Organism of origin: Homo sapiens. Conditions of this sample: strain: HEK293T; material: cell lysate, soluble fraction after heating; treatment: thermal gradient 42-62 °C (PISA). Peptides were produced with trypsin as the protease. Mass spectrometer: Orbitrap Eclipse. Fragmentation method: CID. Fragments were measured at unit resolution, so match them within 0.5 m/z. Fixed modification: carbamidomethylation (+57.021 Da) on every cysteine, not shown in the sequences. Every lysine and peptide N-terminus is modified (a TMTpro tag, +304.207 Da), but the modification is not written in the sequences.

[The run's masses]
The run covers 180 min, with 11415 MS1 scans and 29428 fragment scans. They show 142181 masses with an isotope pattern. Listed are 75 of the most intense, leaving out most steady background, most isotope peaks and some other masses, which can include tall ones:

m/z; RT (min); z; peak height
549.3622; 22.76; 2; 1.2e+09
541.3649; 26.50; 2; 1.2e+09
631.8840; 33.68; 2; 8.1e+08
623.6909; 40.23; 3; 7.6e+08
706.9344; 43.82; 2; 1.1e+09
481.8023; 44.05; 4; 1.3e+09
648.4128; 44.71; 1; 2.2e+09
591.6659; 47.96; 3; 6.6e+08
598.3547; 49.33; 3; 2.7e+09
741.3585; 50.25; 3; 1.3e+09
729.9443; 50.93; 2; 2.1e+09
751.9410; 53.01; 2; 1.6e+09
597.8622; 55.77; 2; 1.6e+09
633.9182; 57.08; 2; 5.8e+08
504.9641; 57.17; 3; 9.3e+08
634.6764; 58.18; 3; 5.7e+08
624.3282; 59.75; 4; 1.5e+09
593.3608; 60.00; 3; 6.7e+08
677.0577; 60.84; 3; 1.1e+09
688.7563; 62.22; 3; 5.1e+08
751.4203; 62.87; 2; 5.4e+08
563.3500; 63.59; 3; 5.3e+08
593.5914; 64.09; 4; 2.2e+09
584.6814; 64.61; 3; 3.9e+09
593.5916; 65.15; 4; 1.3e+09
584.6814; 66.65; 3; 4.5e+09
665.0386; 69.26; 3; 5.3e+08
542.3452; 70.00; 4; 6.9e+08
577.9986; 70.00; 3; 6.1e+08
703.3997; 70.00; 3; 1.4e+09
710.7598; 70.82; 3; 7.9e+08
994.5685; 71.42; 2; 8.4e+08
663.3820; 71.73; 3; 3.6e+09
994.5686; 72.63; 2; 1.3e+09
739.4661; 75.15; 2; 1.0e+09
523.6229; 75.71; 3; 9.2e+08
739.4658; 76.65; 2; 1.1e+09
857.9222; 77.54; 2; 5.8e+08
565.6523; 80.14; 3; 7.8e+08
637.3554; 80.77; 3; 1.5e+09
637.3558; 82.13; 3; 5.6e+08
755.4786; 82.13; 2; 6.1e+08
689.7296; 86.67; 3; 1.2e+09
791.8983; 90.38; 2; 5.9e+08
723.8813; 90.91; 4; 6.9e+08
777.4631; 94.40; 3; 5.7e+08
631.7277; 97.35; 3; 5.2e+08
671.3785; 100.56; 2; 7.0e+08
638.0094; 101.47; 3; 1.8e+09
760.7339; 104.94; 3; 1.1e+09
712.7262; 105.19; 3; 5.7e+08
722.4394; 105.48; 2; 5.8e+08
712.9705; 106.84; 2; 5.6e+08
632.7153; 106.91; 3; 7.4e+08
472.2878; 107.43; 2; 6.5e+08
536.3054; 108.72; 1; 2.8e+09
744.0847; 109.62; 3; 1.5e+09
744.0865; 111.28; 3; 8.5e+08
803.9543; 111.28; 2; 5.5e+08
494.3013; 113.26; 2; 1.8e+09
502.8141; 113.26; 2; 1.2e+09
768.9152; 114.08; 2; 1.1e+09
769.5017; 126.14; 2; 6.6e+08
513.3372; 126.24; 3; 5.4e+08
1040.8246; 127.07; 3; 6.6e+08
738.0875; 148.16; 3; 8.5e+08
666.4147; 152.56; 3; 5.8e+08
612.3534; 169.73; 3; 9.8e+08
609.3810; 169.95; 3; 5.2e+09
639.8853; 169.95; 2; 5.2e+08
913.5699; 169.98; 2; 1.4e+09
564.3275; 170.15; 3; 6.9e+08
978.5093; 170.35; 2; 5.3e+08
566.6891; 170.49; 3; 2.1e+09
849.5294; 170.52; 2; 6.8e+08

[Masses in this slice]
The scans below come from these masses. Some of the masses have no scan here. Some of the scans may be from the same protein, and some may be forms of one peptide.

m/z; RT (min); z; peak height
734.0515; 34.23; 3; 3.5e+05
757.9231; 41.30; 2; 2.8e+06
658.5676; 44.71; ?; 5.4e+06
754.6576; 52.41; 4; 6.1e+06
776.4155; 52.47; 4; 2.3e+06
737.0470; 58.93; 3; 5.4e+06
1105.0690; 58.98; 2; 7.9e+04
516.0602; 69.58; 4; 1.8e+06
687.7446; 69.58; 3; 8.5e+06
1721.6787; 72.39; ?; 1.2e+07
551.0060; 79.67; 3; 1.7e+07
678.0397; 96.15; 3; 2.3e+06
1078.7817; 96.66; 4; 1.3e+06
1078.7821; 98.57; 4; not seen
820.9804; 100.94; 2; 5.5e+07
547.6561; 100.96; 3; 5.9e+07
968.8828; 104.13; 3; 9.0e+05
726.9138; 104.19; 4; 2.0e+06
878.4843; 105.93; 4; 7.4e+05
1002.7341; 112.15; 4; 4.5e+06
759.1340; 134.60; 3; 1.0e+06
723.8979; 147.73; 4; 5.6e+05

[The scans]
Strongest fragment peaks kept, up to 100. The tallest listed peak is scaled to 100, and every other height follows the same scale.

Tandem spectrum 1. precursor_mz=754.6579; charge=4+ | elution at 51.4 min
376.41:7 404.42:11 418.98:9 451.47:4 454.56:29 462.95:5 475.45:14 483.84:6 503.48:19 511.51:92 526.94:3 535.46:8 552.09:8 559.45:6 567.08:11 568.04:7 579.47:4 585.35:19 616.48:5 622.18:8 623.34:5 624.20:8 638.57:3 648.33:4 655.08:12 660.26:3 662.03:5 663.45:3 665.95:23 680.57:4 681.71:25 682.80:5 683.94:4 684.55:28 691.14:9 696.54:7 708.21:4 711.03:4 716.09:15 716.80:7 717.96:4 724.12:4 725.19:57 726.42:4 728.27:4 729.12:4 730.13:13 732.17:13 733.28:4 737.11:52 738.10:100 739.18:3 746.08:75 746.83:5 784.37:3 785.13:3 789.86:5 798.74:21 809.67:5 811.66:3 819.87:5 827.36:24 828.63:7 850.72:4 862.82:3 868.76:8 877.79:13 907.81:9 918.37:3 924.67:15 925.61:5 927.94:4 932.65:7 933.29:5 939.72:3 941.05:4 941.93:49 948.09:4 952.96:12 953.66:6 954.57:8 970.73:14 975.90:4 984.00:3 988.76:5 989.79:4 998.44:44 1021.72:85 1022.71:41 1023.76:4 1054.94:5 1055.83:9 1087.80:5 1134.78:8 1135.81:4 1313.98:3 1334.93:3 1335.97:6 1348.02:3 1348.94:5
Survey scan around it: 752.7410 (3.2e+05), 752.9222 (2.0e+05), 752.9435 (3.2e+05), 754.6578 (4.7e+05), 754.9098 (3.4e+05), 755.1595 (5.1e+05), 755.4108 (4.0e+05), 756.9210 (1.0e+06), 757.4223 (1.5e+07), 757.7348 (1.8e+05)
Call: KVAPQNDSFGTQLPPMHQQQR, almost certain
Source protein: a variant or close relative of Far upstream element-binding protein 1 (FUBP1, Q96AE4)
Fragment assignments:
y8 2+ 511.51
y8 1021.72
b8 2+ 725.19
b12 2+ 941.93
b13 2+ 998.44
y8 iso1 1022.71
b3 2+ 454.56
b7 2+ 681.71
y6 or b10 2+ 827.36
b9 2+ 798.74
y7 924.67
b11 2+ 877.79
b5 2+ 567.08
b3 907.81
b2 2+ 418.98
b6 2+ 624.20
b11-H2O 2+ 868.76
y9 1134.78
y5 696.54
y4 559.45
y7 iso1 925.61
y12 2+ 711.03
y9 iso1 1135.81

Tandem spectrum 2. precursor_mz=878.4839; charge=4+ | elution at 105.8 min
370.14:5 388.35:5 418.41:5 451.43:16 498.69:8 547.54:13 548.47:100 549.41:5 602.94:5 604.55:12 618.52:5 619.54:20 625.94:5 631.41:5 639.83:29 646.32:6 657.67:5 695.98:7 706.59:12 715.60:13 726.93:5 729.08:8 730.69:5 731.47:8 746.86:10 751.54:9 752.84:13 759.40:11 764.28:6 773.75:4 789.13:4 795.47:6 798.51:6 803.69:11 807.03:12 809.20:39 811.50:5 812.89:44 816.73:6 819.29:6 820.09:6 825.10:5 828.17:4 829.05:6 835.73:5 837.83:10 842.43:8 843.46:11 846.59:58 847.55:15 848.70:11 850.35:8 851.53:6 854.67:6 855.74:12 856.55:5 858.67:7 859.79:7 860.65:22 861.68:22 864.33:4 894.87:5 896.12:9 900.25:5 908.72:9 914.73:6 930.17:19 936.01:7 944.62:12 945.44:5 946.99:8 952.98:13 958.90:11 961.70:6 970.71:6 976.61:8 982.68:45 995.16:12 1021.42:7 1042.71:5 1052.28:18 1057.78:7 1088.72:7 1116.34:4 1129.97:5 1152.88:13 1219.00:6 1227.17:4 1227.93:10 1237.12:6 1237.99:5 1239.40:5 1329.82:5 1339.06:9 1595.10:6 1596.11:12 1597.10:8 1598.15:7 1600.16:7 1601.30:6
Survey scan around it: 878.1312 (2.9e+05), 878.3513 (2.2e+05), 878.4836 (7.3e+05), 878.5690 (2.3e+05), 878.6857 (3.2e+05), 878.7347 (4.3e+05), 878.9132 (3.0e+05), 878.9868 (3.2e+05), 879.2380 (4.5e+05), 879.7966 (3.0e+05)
Call: KEEPSVPAAVSLATNSTYYSTSAPK, almost certain
Source protein: Protein Shroom2 (SHROOM2, Q13796)
Fragment assignments:
y2 548.47
y12 2+ 812.89
b10 2+ 809.20
y3 619.54
b15 2+ 1052.28
y1 451.43
y4 706.59
b13 2+ 944.62
b14 2+ 995.16
y12-H2O 2+ 803.69
b18 2+ 1227.93
b3 2+ 498.69
y7 1057.78
y2 iso1 549.41

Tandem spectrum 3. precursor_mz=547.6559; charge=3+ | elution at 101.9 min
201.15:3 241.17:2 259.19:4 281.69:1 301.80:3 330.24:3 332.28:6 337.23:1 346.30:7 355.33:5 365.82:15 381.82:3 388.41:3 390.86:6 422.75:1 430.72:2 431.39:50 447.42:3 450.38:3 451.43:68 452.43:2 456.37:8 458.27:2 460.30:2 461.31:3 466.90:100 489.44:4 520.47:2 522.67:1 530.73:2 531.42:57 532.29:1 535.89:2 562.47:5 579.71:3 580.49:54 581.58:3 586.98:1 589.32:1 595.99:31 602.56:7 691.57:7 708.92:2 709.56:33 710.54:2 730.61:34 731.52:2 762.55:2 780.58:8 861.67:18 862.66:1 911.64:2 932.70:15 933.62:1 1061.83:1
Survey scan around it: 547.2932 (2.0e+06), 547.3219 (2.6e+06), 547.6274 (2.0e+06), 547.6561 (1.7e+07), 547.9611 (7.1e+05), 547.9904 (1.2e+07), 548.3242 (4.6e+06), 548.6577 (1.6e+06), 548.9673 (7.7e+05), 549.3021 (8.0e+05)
Call: ALLQMAEEK, almost certain
Source protein: Gamma-taxilin (TXLNG, Q9NUQ3)
Fragment assignments:
b6 2+ 466.90
y1 451.43
b7 2+ 531.42
y2 580.49
b5 2+ 431.39
b4 730.61
y3 709.56
b8 2+ 595.99
b5 861.67
b4 2+ 365.82
b6 932.70
y5 2+ 456.37
y4 780.58
b3 602.56
y3-H2O 691.57
y4 2+ 390.86
y3 2+ 355.33
y2-H2O 562.47
b2 489.44
y4-H2O 2+ 381.82
y5-H2O 2+ 447.42
y2 iso1 581.58
y4-H2O 762.55
b4 iso1 731.52
y1 iso1 452.43
y3 iso1 710.54
y5 911.64
b6 iso1 933.62
b5 iso1 862.66

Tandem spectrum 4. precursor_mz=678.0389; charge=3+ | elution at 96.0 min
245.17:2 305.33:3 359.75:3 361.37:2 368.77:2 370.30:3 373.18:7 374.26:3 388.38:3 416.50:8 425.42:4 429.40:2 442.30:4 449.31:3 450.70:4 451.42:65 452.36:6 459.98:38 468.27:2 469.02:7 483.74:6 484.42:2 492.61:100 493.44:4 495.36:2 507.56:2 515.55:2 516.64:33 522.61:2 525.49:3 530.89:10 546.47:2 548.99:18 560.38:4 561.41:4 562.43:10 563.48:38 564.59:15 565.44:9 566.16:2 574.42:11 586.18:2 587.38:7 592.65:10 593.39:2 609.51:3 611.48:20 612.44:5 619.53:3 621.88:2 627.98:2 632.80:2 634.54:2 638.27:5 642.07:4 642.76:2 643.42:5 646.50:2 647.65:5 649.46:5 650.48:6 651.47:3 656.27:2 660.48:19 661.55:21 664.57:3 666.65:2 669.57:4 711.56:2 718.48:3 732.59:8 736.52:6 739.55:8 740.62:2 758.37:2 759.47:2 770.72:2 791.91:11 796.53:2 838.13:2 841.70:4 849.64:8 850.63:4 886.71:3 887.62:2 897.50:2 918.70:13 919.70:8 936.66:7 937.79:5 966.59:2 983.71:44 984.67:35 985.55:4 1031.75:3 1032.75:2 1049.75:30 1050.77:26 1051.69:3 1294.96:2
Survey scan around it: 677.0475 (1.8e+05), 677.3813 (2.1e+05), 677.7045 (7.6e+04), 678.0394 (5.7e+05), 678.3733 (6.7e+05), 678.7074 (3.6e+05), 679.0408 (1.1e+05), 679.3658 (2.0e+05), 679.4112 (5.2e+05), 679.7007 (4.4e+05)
Call: TNESISLPFQCK, almost certain
Source protein: GRB2-associated and regulator of MAPK protein 1 (GAREM1, Q9H706)
Fragment assignments:
y5 2+ or a2 492.61
y1 451.42
y5 983.71
b6-H2O 2+ 459.98
y5 iso1 984.67
b7-H2O 2+ 516.64
b7 1049.75
y2 611.48
y6 2+ 548.99
b6-H2O 918.70
y7 2+ 592.65
y3 739.55
b5 849.64
b6-H2O iso1 919.70
b6 936.66
b6 2+ 469.02
y1 iso1 452.36
b4 736.52
b3 649.46
y2 iso1 612.44
b6 iso1 937.79
b5 iso1 850.63
b4-H2O 718.48
b7 2+ 525.49
b7-H2O 1031.75
y4 886.71
b7-H2O iso1 1032.75
y3 iso1 740.62

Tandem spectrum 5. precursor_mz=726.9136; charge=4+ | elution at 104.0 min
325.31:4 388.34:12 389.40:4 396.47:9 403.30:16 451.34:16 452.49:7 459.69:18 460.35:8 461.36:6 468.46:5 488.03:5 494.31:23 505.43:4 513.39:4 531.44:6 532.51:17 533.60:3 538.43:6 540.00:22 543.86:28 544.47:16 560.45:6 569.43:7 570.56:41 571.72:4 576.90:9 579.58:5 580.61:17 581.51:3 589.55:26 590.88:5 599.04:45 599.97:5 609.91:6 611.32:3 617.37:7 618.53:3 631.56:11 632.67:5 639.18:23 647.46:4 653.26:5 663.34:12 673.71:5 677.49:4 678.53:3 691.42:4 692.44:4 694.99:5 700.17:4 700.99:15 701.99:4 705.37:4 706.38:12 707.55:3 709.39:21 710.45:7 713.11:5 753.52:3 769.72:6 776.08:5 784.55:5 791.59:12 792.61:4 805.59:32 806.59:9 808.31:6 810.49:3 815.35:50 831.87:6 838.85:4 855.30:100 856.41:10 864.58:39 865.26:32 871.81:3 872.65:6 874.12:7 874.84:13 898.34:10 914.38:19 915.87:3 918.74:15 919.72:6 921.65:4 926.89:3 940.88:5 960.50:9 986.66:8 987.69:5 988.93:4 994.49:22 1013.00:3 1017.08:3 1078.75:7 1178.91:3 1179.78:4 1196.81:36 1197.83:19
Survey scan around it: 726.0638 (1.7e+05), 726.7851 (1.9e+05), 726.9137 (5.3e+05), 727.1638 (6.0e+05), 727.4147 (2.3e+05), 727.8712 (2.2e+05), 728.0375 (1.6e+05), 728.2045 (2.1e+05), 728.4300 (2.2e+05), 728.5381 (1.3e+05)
Call: TNEGVLCVVKPLNYEEK, almost certain
Source protein: Desmocollin-2 (DSC2, Q02487)
Fragment assignments:
b10 2+ 855.30
y8 2+ 815.35
y7 2+ 599.04
y9 2+ 864.58
y7 1196.81
b5 805.59
y8 3+ 543.86
b8 2+ 589.55
b9 2+ 639.18
y11 2+ 994.49
y3 709.39
y10 2+ 914.38
y7 iso1 1197.83
y2 or b8-H2O 2+ 580.61
y1 451.34
b6 918.74
y12 3+ 700.99
b4 706.38
y11 3+ 663.34
b3-H2O 631.56
b5 iso1 806.59
b12 2+ 960.50
y9 3+ 576.90
y5 986.66
y3 iso1 710.45
b7 1078.75
y4 872.65
b6 iso1 919.72
y5 iso1 987.69
b3-H2O iso1 632.67
b4 iso1 707.55

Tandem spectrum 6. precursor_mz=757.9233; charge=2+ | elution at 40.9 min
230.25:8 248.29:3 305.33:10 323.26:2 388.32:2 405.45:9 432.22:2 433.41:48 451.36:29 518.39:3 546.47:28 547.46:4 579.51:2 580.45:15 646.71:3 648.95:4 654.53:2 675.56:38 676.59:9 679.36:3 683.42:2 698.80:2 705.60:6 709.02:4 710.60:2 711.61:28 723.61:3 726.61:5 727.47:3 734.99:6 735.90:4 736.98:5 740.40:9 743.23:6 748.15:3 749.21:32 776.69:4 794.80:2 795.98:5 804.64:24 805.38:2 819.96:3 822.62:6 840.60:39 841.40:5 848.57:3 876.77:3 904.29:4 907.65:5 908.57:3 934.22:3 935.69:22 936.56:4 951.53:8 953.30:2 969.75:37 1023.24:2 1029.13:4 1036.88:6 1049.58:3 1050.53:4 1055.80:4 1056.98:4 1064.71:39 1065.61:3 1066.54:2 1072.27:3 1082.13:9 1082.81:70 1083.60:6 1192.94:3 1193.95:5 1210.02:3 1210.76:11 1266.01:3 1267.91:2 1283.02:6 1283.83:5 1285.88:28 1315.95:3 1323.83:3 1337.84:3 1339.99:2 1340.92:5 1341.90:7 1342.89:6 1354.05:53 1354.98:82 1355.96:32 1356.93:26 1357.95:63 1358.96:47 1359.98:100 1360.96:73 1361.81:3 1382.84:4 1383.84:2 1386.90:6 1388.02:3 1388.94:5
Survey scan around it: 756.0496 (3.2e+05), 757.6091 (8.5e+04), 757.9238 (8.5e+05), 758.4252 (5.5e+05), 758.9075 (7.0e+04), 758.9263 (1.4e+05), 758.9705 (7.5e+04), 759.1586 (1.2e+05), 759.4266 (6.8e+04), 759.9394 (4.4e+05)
Call: QIEEMEK, almost certain
Source protein: Mitotic checkpoint serine/threonine-protein kinase BUB1 beta (BUB1B, O60566)
Fragment assignments:
y6 1082.81
b1 433.41
b6 1064.71
y4 840.60
b3 675.56
y5 969.75
parent-H2O 2+ 749.21
y1 451.36
b2 546.47
y3 711.61
b4 804.64
b5 935.69
y2 580.45
b3 iso1 676.59
a1 405.45
y5-H2O 951.53
y4-H2O 822.62
a5 907.65
y4 iso1 841.40
b5 iso1 936.56
b2 iso1 547.46

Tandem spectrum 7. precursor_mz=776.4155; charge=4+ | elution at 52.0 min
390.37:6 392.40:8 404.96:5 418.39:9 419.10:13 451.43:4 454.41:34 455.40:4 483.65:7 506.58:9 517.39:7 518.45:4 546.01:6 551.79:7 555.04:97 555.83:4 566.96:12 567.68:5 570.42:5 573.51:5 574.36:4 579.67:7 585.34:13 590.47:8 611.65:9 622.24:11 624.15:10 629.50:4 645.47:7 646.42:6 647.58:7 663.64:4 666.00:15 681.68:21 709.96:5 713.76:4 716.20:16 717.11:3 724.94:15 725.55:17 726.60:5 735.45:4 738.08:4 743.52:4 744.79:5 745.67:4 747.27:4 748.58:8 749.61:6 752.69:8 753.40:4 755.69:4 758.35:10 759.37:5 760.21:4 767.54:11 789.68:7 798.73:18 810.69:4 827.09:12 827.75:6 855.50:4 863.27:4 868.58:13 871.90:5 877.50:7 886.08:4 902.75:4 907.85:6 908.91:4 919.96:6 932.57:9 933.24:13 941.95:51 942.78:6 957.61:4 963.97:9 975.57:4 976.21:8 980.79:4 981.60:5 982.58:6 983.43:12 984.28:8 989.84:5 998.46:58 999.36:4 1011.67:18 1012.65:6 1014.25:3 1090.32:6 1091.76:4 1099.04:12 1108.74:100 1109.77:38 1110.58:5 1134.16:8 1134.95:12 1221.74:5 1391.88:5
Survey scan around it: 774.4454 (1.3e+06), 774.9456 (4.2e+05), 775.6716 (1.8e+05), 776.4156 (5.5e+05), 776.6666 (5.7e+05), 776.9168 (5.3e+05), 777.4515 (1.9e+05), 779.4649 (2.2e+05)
Call: KVAPQNDSFGTQLPPMHQQQSR, almost certain
Source protein: Far upstream element-binding protein 1 (FUBP1, Q96AE4)
Fragment assignments:
y9 1108.74
y9 2+ 555.04
b13 2+ 998.46
b12 2+ 941.95
y9 iso1 1109.77
b3 2+ 454.41
b7 2+ 681.68
y8 1011.67
b9 2+ 798.73
b8 2+ 724.94
b11-H2O 2+ 868.58
b2 2+ 419.10
b5 2+ 566.96
b10 2+ 827.09
b6 2+ 624.15
b12-H2O 2+ 932.57
y8 2+ 506.58
y10 2+ 611.65
y20 2+ 1134.16
b11 2+ 877.50
y8 iso1 1012.65
y10 1221.74

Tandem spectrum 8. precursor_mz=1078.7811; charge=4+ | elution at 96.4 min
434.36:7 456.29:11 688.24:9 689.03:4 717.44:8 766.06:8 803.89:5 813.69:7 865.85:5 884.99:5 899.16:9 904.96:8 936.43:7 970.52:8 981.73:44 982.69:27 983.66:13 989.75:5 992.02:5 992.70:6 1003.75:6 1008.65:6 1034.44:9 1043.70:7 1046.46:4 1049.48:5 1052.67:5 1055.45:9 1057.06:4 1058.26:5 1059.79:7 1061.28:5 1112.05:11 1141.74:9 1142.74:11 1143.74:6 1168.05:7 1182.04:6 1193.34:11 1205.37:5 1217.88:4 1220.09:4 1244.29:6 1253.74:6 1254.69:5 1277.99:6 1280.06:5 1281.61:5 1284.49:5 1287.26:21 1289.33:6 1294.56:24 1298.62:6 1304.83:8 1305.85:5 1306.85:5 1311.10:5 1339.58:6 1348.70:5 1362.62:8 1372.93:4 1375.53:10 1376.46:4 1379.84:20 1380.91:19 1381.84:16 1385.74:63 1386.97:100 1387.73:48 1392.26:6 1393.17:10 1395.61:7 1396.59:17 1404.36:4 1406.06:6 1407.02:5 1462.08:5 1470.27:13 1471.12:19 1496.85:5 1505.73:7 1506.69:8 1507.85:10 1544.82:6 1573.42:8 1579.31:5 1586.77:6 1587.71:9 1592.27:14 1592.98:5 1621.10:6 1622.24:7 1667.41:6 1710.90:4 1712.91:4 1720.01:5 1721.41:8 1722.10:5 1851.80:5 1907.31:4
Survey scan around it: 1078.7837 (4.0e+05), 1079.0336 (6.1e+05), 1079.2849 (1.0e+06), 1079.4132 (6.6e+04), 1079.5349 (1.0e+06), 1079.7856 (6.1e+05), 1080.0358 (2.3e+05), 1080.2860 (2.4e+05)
Call: ELGLREENEGVYNGSWGGRGEVITTYCPANNEPIAR, almost certain
Source protein: Alpha-aminoadipic semialdehyde dehydrogenase (ALDH7A1, P49419)
Fragment assignments:
y9 981.73
y9 iso1 982.69
y4 456.29
y10 1141.74
b11 2+ 766.06
y13 1506.69
y11 1304.83
y19 2+ 1059.79
y7 813.69
b1 434.36
y11 iso1 1305.85

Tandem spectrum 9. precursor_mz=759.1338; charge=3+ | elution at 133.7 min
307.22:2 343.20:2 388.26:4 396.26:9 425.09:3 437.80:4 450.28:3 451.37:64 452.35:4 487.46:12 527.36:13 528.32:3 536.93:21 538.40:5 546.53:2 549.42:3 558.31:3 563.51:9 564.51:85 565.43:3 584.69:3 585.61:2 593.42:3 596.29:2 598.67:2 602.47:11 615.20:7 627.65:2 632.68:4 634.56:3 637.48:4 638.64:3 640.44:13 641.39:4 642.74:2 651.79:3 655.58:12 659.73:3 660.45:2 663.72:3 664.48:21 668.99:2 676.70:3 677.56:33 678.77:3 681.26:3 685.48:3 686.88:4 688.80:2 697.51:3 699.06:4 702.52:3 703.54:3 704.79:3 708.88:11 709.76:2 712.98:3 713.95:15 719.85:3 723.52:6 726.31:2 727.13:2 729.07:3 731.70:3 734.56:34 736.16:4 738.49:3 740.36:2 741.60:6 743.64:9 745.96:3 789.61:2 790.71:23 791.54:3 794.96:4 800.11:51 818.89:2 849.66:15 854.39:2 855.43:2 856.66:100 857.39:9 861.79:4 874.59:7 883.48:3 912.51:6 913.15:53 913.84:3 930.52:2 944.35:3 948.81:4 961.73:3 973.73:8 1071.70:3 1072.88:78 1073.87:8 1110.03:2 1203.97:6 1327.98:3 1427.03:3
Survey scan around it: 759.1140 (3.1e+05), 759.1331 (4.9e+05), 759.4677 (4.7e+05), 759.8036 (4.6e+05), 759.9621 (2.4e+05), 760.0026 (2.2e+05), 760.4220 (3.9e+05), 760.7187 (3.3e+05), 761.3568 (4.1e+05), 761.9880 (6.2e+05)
Call: QAQIEVVPSASALIIK, almost certain
Source protein: Large ribosomal subunit protein uL11 (RPL12, P30050)
Fragment assignments:
b14 2+ 856.66
y2 564.51
b7 1072.88
y1 451.37
b15 2+ 913.15
b13 2+ 800.11
b12-H2O 2+ 734.56
y3 677.56
y4 790.71
b7 2+ 536.93
b10 2+ 664.48
b2-NH3 or b6 2+ 487.46
b10-H2O 2+ 655.58
y9 2+ 602.47
b12 2+ 743.64
b6 973.73
b7 iso1 1073.87
b5 874.59
y9 1203.97
y6 948.81
y1 iso1 452.35
y5 861.79
y2 iso1 565.43
b10 1327.98
y4 iso1 791.54
y2-H2O 546.53

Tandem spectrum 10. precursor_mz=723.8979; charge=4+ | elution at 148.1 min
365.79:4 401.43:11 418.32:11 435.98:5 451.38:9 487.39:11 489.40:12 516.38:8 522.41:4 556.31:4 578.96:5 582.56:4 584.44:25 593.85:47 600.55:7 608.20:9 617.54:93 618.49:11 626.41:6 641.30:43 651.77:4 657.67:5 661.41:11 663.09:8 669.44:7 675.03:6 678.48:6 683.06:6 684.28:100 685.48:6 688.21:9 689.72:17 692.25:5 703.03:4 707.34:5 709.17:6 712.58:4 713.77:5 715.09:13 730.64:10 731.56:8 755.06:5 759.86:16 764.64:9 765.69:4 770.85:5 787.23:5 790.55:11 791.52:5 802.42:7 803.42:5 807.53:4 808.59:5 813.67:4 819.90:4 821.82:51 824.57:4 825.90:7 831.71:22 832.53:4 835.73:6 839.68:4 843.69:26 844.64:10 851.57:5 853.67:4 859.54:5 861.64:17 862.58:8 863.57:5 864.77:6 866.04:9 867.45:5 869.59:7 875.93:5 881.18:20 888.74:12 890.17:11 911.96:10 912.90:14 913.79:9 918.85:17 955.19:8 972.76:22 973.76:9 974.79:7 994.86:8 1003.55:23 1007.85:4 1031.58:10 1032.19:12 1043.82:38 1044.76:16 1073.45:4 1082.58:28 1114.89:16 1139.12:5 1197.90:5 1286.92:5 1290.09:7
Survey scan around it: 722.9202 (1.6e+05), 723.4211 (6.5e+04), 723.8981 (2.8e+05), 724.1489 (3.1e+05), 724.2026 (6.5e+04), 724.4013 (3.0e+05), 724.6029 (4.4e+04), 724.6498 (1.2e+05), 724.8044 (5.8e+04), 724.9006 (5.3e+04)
Call: IAQITGPPDRCQHAAEIITDLLR, almost certain
Source protein: Far upstream element-binding protein 1 (FUBP1, Q96AE4)
Fragment assignments:
b16 3+ 684.28
y5 or b3 617.54
b12 2+ 821.82
b13 3+ 593.85
b15 3+ 641.30
y9 1043.82
y7 843.69
b5 831.71
y8 972.76
b13-H2O 2+ 881.18
y9 iso1 1044.76
y20 3+ or b18 3+ 759.86
y10 1114.89
b6 888.74
b2 489.40
b13 2+ 890.17
y3 401.43
y11 3+ or b1 418.32
y6 or b4 730.64
y18 2+ 1031.58
y7 iso1 844.64
y8 iso1 973.76
y18 3+ 688.21
y4 516.38
b9 1197.90
b5-H2O 813.67
b5 iso1 832.53

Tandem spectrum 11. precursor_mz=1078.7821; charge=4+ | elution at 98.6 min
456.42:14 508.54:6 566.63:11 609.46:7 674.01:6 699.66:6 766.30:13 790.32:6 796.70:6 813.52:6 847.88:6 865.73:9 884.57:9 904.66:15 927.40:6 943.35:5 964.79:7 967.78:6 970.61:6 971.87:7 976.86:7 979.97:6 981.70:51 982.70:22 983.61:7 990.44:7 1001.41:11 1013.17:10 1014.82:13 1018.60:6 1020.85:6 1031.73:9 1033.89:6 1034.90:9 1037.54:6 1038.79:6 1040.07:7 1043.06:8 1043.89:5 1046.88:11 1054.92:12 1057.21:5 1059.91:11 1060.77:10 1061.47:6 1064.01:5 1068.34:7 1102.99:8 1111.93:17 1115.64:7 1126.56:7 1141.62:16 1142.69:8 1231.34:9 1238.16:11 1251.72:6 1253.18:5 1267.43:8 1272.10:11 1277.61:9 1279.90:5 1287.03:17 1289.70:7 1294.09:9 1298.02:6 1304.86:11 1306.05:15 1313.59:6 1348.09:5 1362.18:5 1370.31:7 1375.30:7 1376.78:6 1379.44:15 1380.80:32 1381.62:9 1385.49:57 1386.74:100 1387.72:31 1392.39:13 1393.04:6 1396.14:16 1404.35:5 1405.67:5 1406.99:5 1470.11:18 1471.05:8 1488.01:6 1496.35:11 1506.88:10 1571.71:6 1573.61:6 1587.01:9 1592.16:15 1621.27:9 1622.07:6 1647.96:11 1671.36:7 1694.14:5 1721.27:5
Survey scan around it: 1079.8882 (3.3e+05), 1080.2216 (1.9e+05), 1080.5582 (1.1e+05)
Same precursor as scan 8, but 2 min later. Recurring here: that scan's b11 2+, y4, y7, y9, y10, y11, y13 and y19 2+.
Call: ELGLREENEGVYNGSWGGRGEVITTYCPANNEPIAR, almost certain
Source protein: Alpha-aminoadipic semialdehyde dehydrogenase (ALDH7A1, P49419)
Fragment assignments:
y9 981.70
y9 iso1 982.70
y27 2+ 1470.11
y10 1141.62
b13 2+ 904.66
y4 456.42
b11 2+ 766.30
y19 2+ 1059.91
y11 1304.86
b7 2+ 566.63
y13 1506.88
b21 3+ 865.73
y8 884.57
y35 3+ 1294.09
y10 iso1 1142.69
y7 813.52
b12 1694.14
y23 2+ 1253.18
y12 1405.67

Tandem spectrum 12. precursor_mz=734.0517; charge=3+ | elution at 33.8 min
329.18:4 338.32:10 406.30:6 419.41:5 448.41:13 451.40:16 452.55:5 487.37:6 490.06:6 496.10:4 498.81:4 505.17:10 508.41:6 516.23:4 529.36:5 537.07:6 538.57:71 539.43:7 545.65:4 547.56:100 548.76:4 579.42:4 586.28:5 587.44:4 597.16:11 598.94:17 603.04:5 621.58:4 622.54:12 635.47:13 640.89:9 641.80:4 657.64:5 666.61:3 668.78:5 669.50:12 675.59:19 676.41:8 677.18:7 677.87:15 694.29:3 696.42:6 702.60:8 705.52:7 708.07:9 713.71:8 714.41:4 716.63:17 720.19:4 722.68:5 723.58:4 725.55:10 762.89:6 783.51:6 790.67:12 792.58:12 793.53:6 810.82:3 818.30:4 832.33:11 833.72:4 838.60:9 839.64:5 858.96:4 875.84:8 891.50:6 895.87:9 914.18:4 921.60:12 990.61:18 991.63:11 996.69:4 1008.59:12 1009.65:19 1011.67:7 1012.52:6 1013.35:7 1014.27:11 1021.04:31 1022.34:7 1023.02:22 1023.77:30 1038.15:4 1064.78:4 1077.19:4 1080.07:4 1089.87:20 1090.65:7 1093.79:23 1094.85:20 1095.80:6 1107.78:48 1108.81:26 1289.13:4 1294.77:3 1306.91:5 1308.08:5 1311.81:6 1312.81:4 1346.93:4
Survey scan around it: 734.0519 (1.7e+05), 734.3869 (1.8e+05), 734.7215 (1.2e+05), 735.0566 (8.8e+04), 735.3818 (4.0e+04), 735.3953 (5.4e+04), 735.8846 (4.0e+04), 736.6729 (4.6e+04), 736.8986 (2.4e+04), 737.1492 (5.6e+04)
Call: TVGDDESVPTGYHSK, almost certain
Source protein: X-linked retinitis pigmentosa GTPase regulator (RPGR, Q92834)
Fragment assignments:
y7 2+ 547.56
y2 538.57
b8 1107.78
b8 iso1 1108.81
y7 1093.79
y3 675.59
b7-H2O 990.61
y1 451.40
y5 2+ 448.41
b7 1008.59
b5 792.58
b6 921.60
b13 2+ 832.33
y8 2+ 597.16
b7-H2O iso1 991.63
b7 2+ 505.17
y3 2+ 338.32
y4 838.60
y5 895.87
b14 2+ 875.84
y3 iso1 676.41
y2 iso1 539.43
b5 iso1 793.53
b1 406.30
y4 iso1 839.64
y1 iso1 452.55
y6 996.69

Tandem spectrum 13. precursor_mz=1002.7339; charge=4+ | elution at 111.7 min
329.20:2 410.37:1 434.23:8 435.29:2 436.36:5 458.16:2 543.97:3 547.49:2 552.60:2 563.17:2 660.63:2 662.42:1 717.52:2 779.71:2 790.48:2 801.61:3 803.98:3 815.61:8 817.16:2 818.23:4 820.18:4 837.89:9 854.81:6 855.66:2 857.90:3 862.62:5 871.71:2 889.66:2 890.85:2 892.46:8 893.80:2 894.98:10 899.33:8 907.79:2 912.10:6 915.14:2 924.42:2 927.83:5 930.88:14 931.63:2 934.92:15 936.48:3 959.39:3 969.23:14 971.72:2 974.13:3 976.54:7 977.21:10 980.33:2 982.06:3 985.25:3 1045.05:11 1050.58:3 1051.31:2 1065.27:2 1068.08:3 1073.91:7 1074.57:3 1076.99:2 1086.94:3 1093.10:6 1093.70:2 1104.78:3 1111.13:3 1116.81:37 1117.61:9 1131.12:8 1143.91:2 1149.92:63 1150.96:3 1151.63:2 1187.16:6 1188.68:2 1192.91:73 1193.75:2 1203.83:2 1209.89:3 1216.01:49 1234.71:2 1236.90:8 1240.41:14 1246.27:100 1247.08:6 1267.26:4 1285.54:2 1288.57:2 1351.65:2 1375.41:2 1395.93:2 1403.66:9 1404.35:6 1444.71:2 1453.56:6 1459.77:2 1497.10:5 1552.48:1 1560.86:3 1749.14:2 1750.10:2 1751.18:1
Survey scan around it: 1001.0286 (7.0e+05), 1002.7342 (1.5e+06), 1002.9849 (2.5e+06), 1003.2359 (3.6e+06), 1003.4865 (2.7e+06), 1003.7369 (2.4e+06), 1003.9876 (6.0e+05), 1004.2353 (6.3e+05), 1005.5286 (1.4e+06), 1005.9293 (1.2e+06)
Call: EILGTAQSVGCNVDGRHPHDIIDDINSGAVECPAS, almost certain
Source protein: Large ribosomal subunit protein uL11 (RPL12, P30050)
Fragment assignments:
b20-H2O 2+ or b20-NH3 2+ 1216.01
b24 3+ or y27 3+ 969.23
b23 3+ 930.88
b6 889.66
b4 717.52
y5 563.17
b6 iso1 890.85

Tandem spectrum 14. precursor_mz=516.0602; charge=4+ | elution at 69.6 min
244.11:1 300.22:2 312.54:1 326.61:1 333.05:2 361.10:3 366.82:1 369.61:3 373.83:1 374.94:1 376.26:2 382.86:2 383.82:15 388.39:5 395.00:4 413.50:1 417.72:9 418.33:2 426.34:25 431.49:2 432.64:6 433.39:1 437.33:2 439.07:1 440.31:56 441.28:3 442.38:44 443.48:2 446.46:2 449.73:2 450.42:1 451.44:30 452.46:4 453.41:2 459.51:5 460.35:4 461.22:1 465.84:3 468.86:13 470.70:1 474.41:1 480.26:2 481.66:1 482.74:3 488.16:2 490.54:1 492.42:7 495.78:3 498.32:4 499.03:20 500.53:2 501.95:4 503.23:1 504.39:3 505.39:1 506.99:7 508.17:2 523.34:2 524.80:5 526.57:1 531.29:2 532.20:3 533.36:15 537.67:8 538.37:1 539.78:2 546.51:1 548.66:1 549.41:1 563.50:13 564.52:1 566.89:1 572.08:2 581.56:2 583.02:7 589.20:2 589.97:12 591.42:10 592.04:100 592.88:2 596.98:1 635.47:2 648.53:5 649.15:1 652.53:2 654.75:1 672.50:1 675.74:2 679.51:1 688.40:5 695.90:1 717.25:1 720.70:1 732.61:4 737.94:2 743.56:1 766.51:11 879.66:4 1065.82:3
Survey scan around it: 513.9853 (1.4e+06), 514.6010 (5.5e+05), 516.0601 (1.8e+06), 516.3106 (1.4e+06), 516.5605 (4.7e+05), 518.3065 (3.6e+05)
Call: AM(ox)ENIGELKK, almost certain
Source protein: Probable ATP-dependent RNA helicase DDX46 (DDX46, Q7L014)
Fragment assignments:
y5 2+ 592.04
b5 2+ 440.31
y2 2+ 442.38
y1 451.44
y3 2+ 499.03
b7 2+ 533.36
b4 2+ 383.82
b6 2+ 468.86
y4 2+ 563.50
b8 2+ 589.97
b4 766.51
y6 2+ 648.53
y1 iso1 452.46
b3 652.53
b2 523.34
b1 376.26

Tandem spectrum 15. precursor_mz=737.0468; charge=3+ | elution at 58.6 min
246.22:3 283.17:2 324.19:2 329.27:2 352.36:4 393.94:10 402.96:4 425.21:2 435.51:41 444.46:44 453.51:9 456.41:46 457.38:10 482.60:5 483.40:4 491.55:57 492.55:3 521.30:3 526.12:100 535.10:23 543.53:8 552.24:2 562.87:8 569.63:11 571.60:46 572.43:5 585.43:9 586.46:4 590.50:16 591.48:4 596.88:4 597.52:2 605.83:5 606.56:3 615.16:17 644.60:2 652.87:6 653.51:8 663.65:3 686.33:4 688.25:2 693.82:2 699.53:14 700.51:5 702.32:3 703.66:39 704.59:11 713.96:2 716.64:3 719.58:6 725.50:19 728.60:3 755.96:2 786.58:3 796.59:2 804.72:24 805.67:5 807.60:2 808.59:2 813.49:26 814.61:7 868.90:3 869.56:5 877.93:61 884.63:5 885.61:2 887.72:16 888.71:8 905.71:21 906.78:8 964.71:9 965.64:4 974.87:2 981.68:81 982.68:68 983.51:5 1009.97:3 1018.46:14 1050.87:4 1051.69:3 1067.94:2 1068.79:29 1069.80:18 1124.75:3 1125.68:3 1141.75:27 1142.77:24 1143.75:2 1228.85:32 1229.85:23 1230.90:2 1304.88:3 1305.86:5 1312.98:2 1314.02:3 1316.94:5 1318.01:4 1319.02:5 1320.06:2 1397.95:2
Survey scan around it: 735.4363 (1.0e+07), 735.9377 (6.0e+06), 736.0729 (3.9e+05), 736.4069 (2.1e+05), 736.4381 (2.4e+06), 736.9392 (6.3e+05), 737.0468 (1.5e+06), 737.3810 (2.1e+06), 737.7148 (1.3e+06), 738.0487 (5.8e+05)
Against scan 8, this peptide measures about 2102.98 Da lighter. Shared peaks include that scan's y4, y9, y10 and y11.
Call: GEVITTYCPANNEPIAR, almost certain
Source protein: Alpha-aminoadipic semialdehyde dehydrogenase (ALDH7A1, P49419)
Fragment assignments:
y9 981.68
y9 2+ or b2 491.55
y4 456.41
y10 2+ 571.60
b4 or y12 2+ 703.66
b8 1228.85
b7 1068.79
y10 1141.75
y10 iso1 1142.77
b5 804.72
b7 2+ 535.10
b8 iso1 1229.85
b6 905.71
b7 iso1 1069.80
b8 2+ 615.16
b6-H2O 887.72
b3 590.50
b16 2+ 1018.46
y6 699.53
y4 iso1 457.38
y5 585.43
y9-NH3 964.71
b6 2+ 453.51
b6-H2O iso1 888.71
b6 iso1 906.78
y8 884.63
b5 iso1 805.67
y6 iso1 700.51
b7-H2O 1050.87
b3 iso1 591.48
y9-NH3 iso1 965.64
y5 iso1 586.46
y10-NH3 1124.75
y11 1304.88
b7-H2O iso1 1051.69
b9 2+ 663.65
y8 iso1 885.61
y7-NH3 796.59

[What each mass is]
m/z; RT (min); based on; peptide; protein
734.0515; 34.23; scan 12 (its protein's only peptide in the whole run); TVGDDESVPTGYHSK; RPGR (rests on one peptide)
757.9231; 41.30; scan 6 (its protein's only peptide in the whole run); QIEEMEK; BUB1B (rests on one peptide)
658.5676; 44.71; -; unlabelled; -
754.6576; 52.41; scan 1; KVAPQNDSFGTQLPPMHQQQR; a variant or close relative of FUBP1
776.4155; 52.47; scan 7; KVAPQNDSFGTQLPPMHQQQSR; FUBP1
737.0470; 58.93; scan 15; GEVITTYCPANNEPIAR; ALDH7A1
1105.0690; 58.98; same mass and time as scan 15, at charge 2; GEVITTYCPANNEPIAR; ALDH7A1
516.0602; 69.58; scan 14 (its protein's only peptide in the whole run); AM(ox)ENIGELKK; DDX46 (rests on one peptide)
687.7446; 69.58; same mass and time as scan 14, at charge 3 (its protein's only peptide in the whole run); AM(ox)ENIGELKK; DDX46 (rests on one peptide)
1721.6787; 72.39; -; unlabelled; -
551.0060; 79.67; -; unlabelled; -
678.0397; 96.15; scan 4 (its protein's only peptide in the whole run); TNESISLPFQCK; GAREM1 (rests on one peptide)
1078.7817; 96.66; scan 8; ELGLREENEGVYNGSWGGRGEVITTYCPANNEPIAR; ALDH7A1
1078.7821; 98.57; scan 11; ELGLREENEGVYNGSWGGRGEVITTYCPANNEPIAR; ALDH7A1
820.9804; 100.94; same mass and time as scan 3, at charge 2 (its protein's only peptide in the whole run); ALLQMAEEK; TXLNG (rests on one peptide)
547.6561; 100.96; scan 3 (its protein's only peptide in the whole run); ALLQMAEEK; TXLNG (rests on one peptide)
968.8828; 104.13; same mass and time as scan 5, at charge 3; TNEGVLCVVKPLNYEEK; DSC2
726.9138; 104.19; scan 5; TNEGVLCVVKPLNYEEK; DSC2
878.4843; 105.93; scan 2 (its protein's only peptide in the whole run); KEEPSVPAAVSLATNSTYYSTSAPK; SHROOM2 (rests on one peptide)
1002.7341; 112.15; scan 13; EILGTAQSVGCNVDGRHPHDIIDDINSGAVECPAS; RPL12
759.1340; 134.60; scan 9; QAQIEVVPSASALIIK; RPL12
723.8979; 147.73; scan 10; IAQITGPPDRCQHAAEIITDLLR; FUBP1

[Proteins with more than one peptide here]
- Scans 1, 7 and 10: 3 peptides of Far upstream element-binding protein 1 (FUBP1, Q96AE4) or of its close relatives.
- Scans 8, 11 and 15: 2 peptides of Alpha-aminoadipic semialdehyde dehydrogenase (ALDH7A1, P49419). These scans cover residues 44-79 of its 539 residues.
- Scans 9 and 13: 2 peptides of Large ribosomal subunit protein uL11 (RPL12, P30050). These scans cover residues 68-83 and 131-165 of its 165 residues.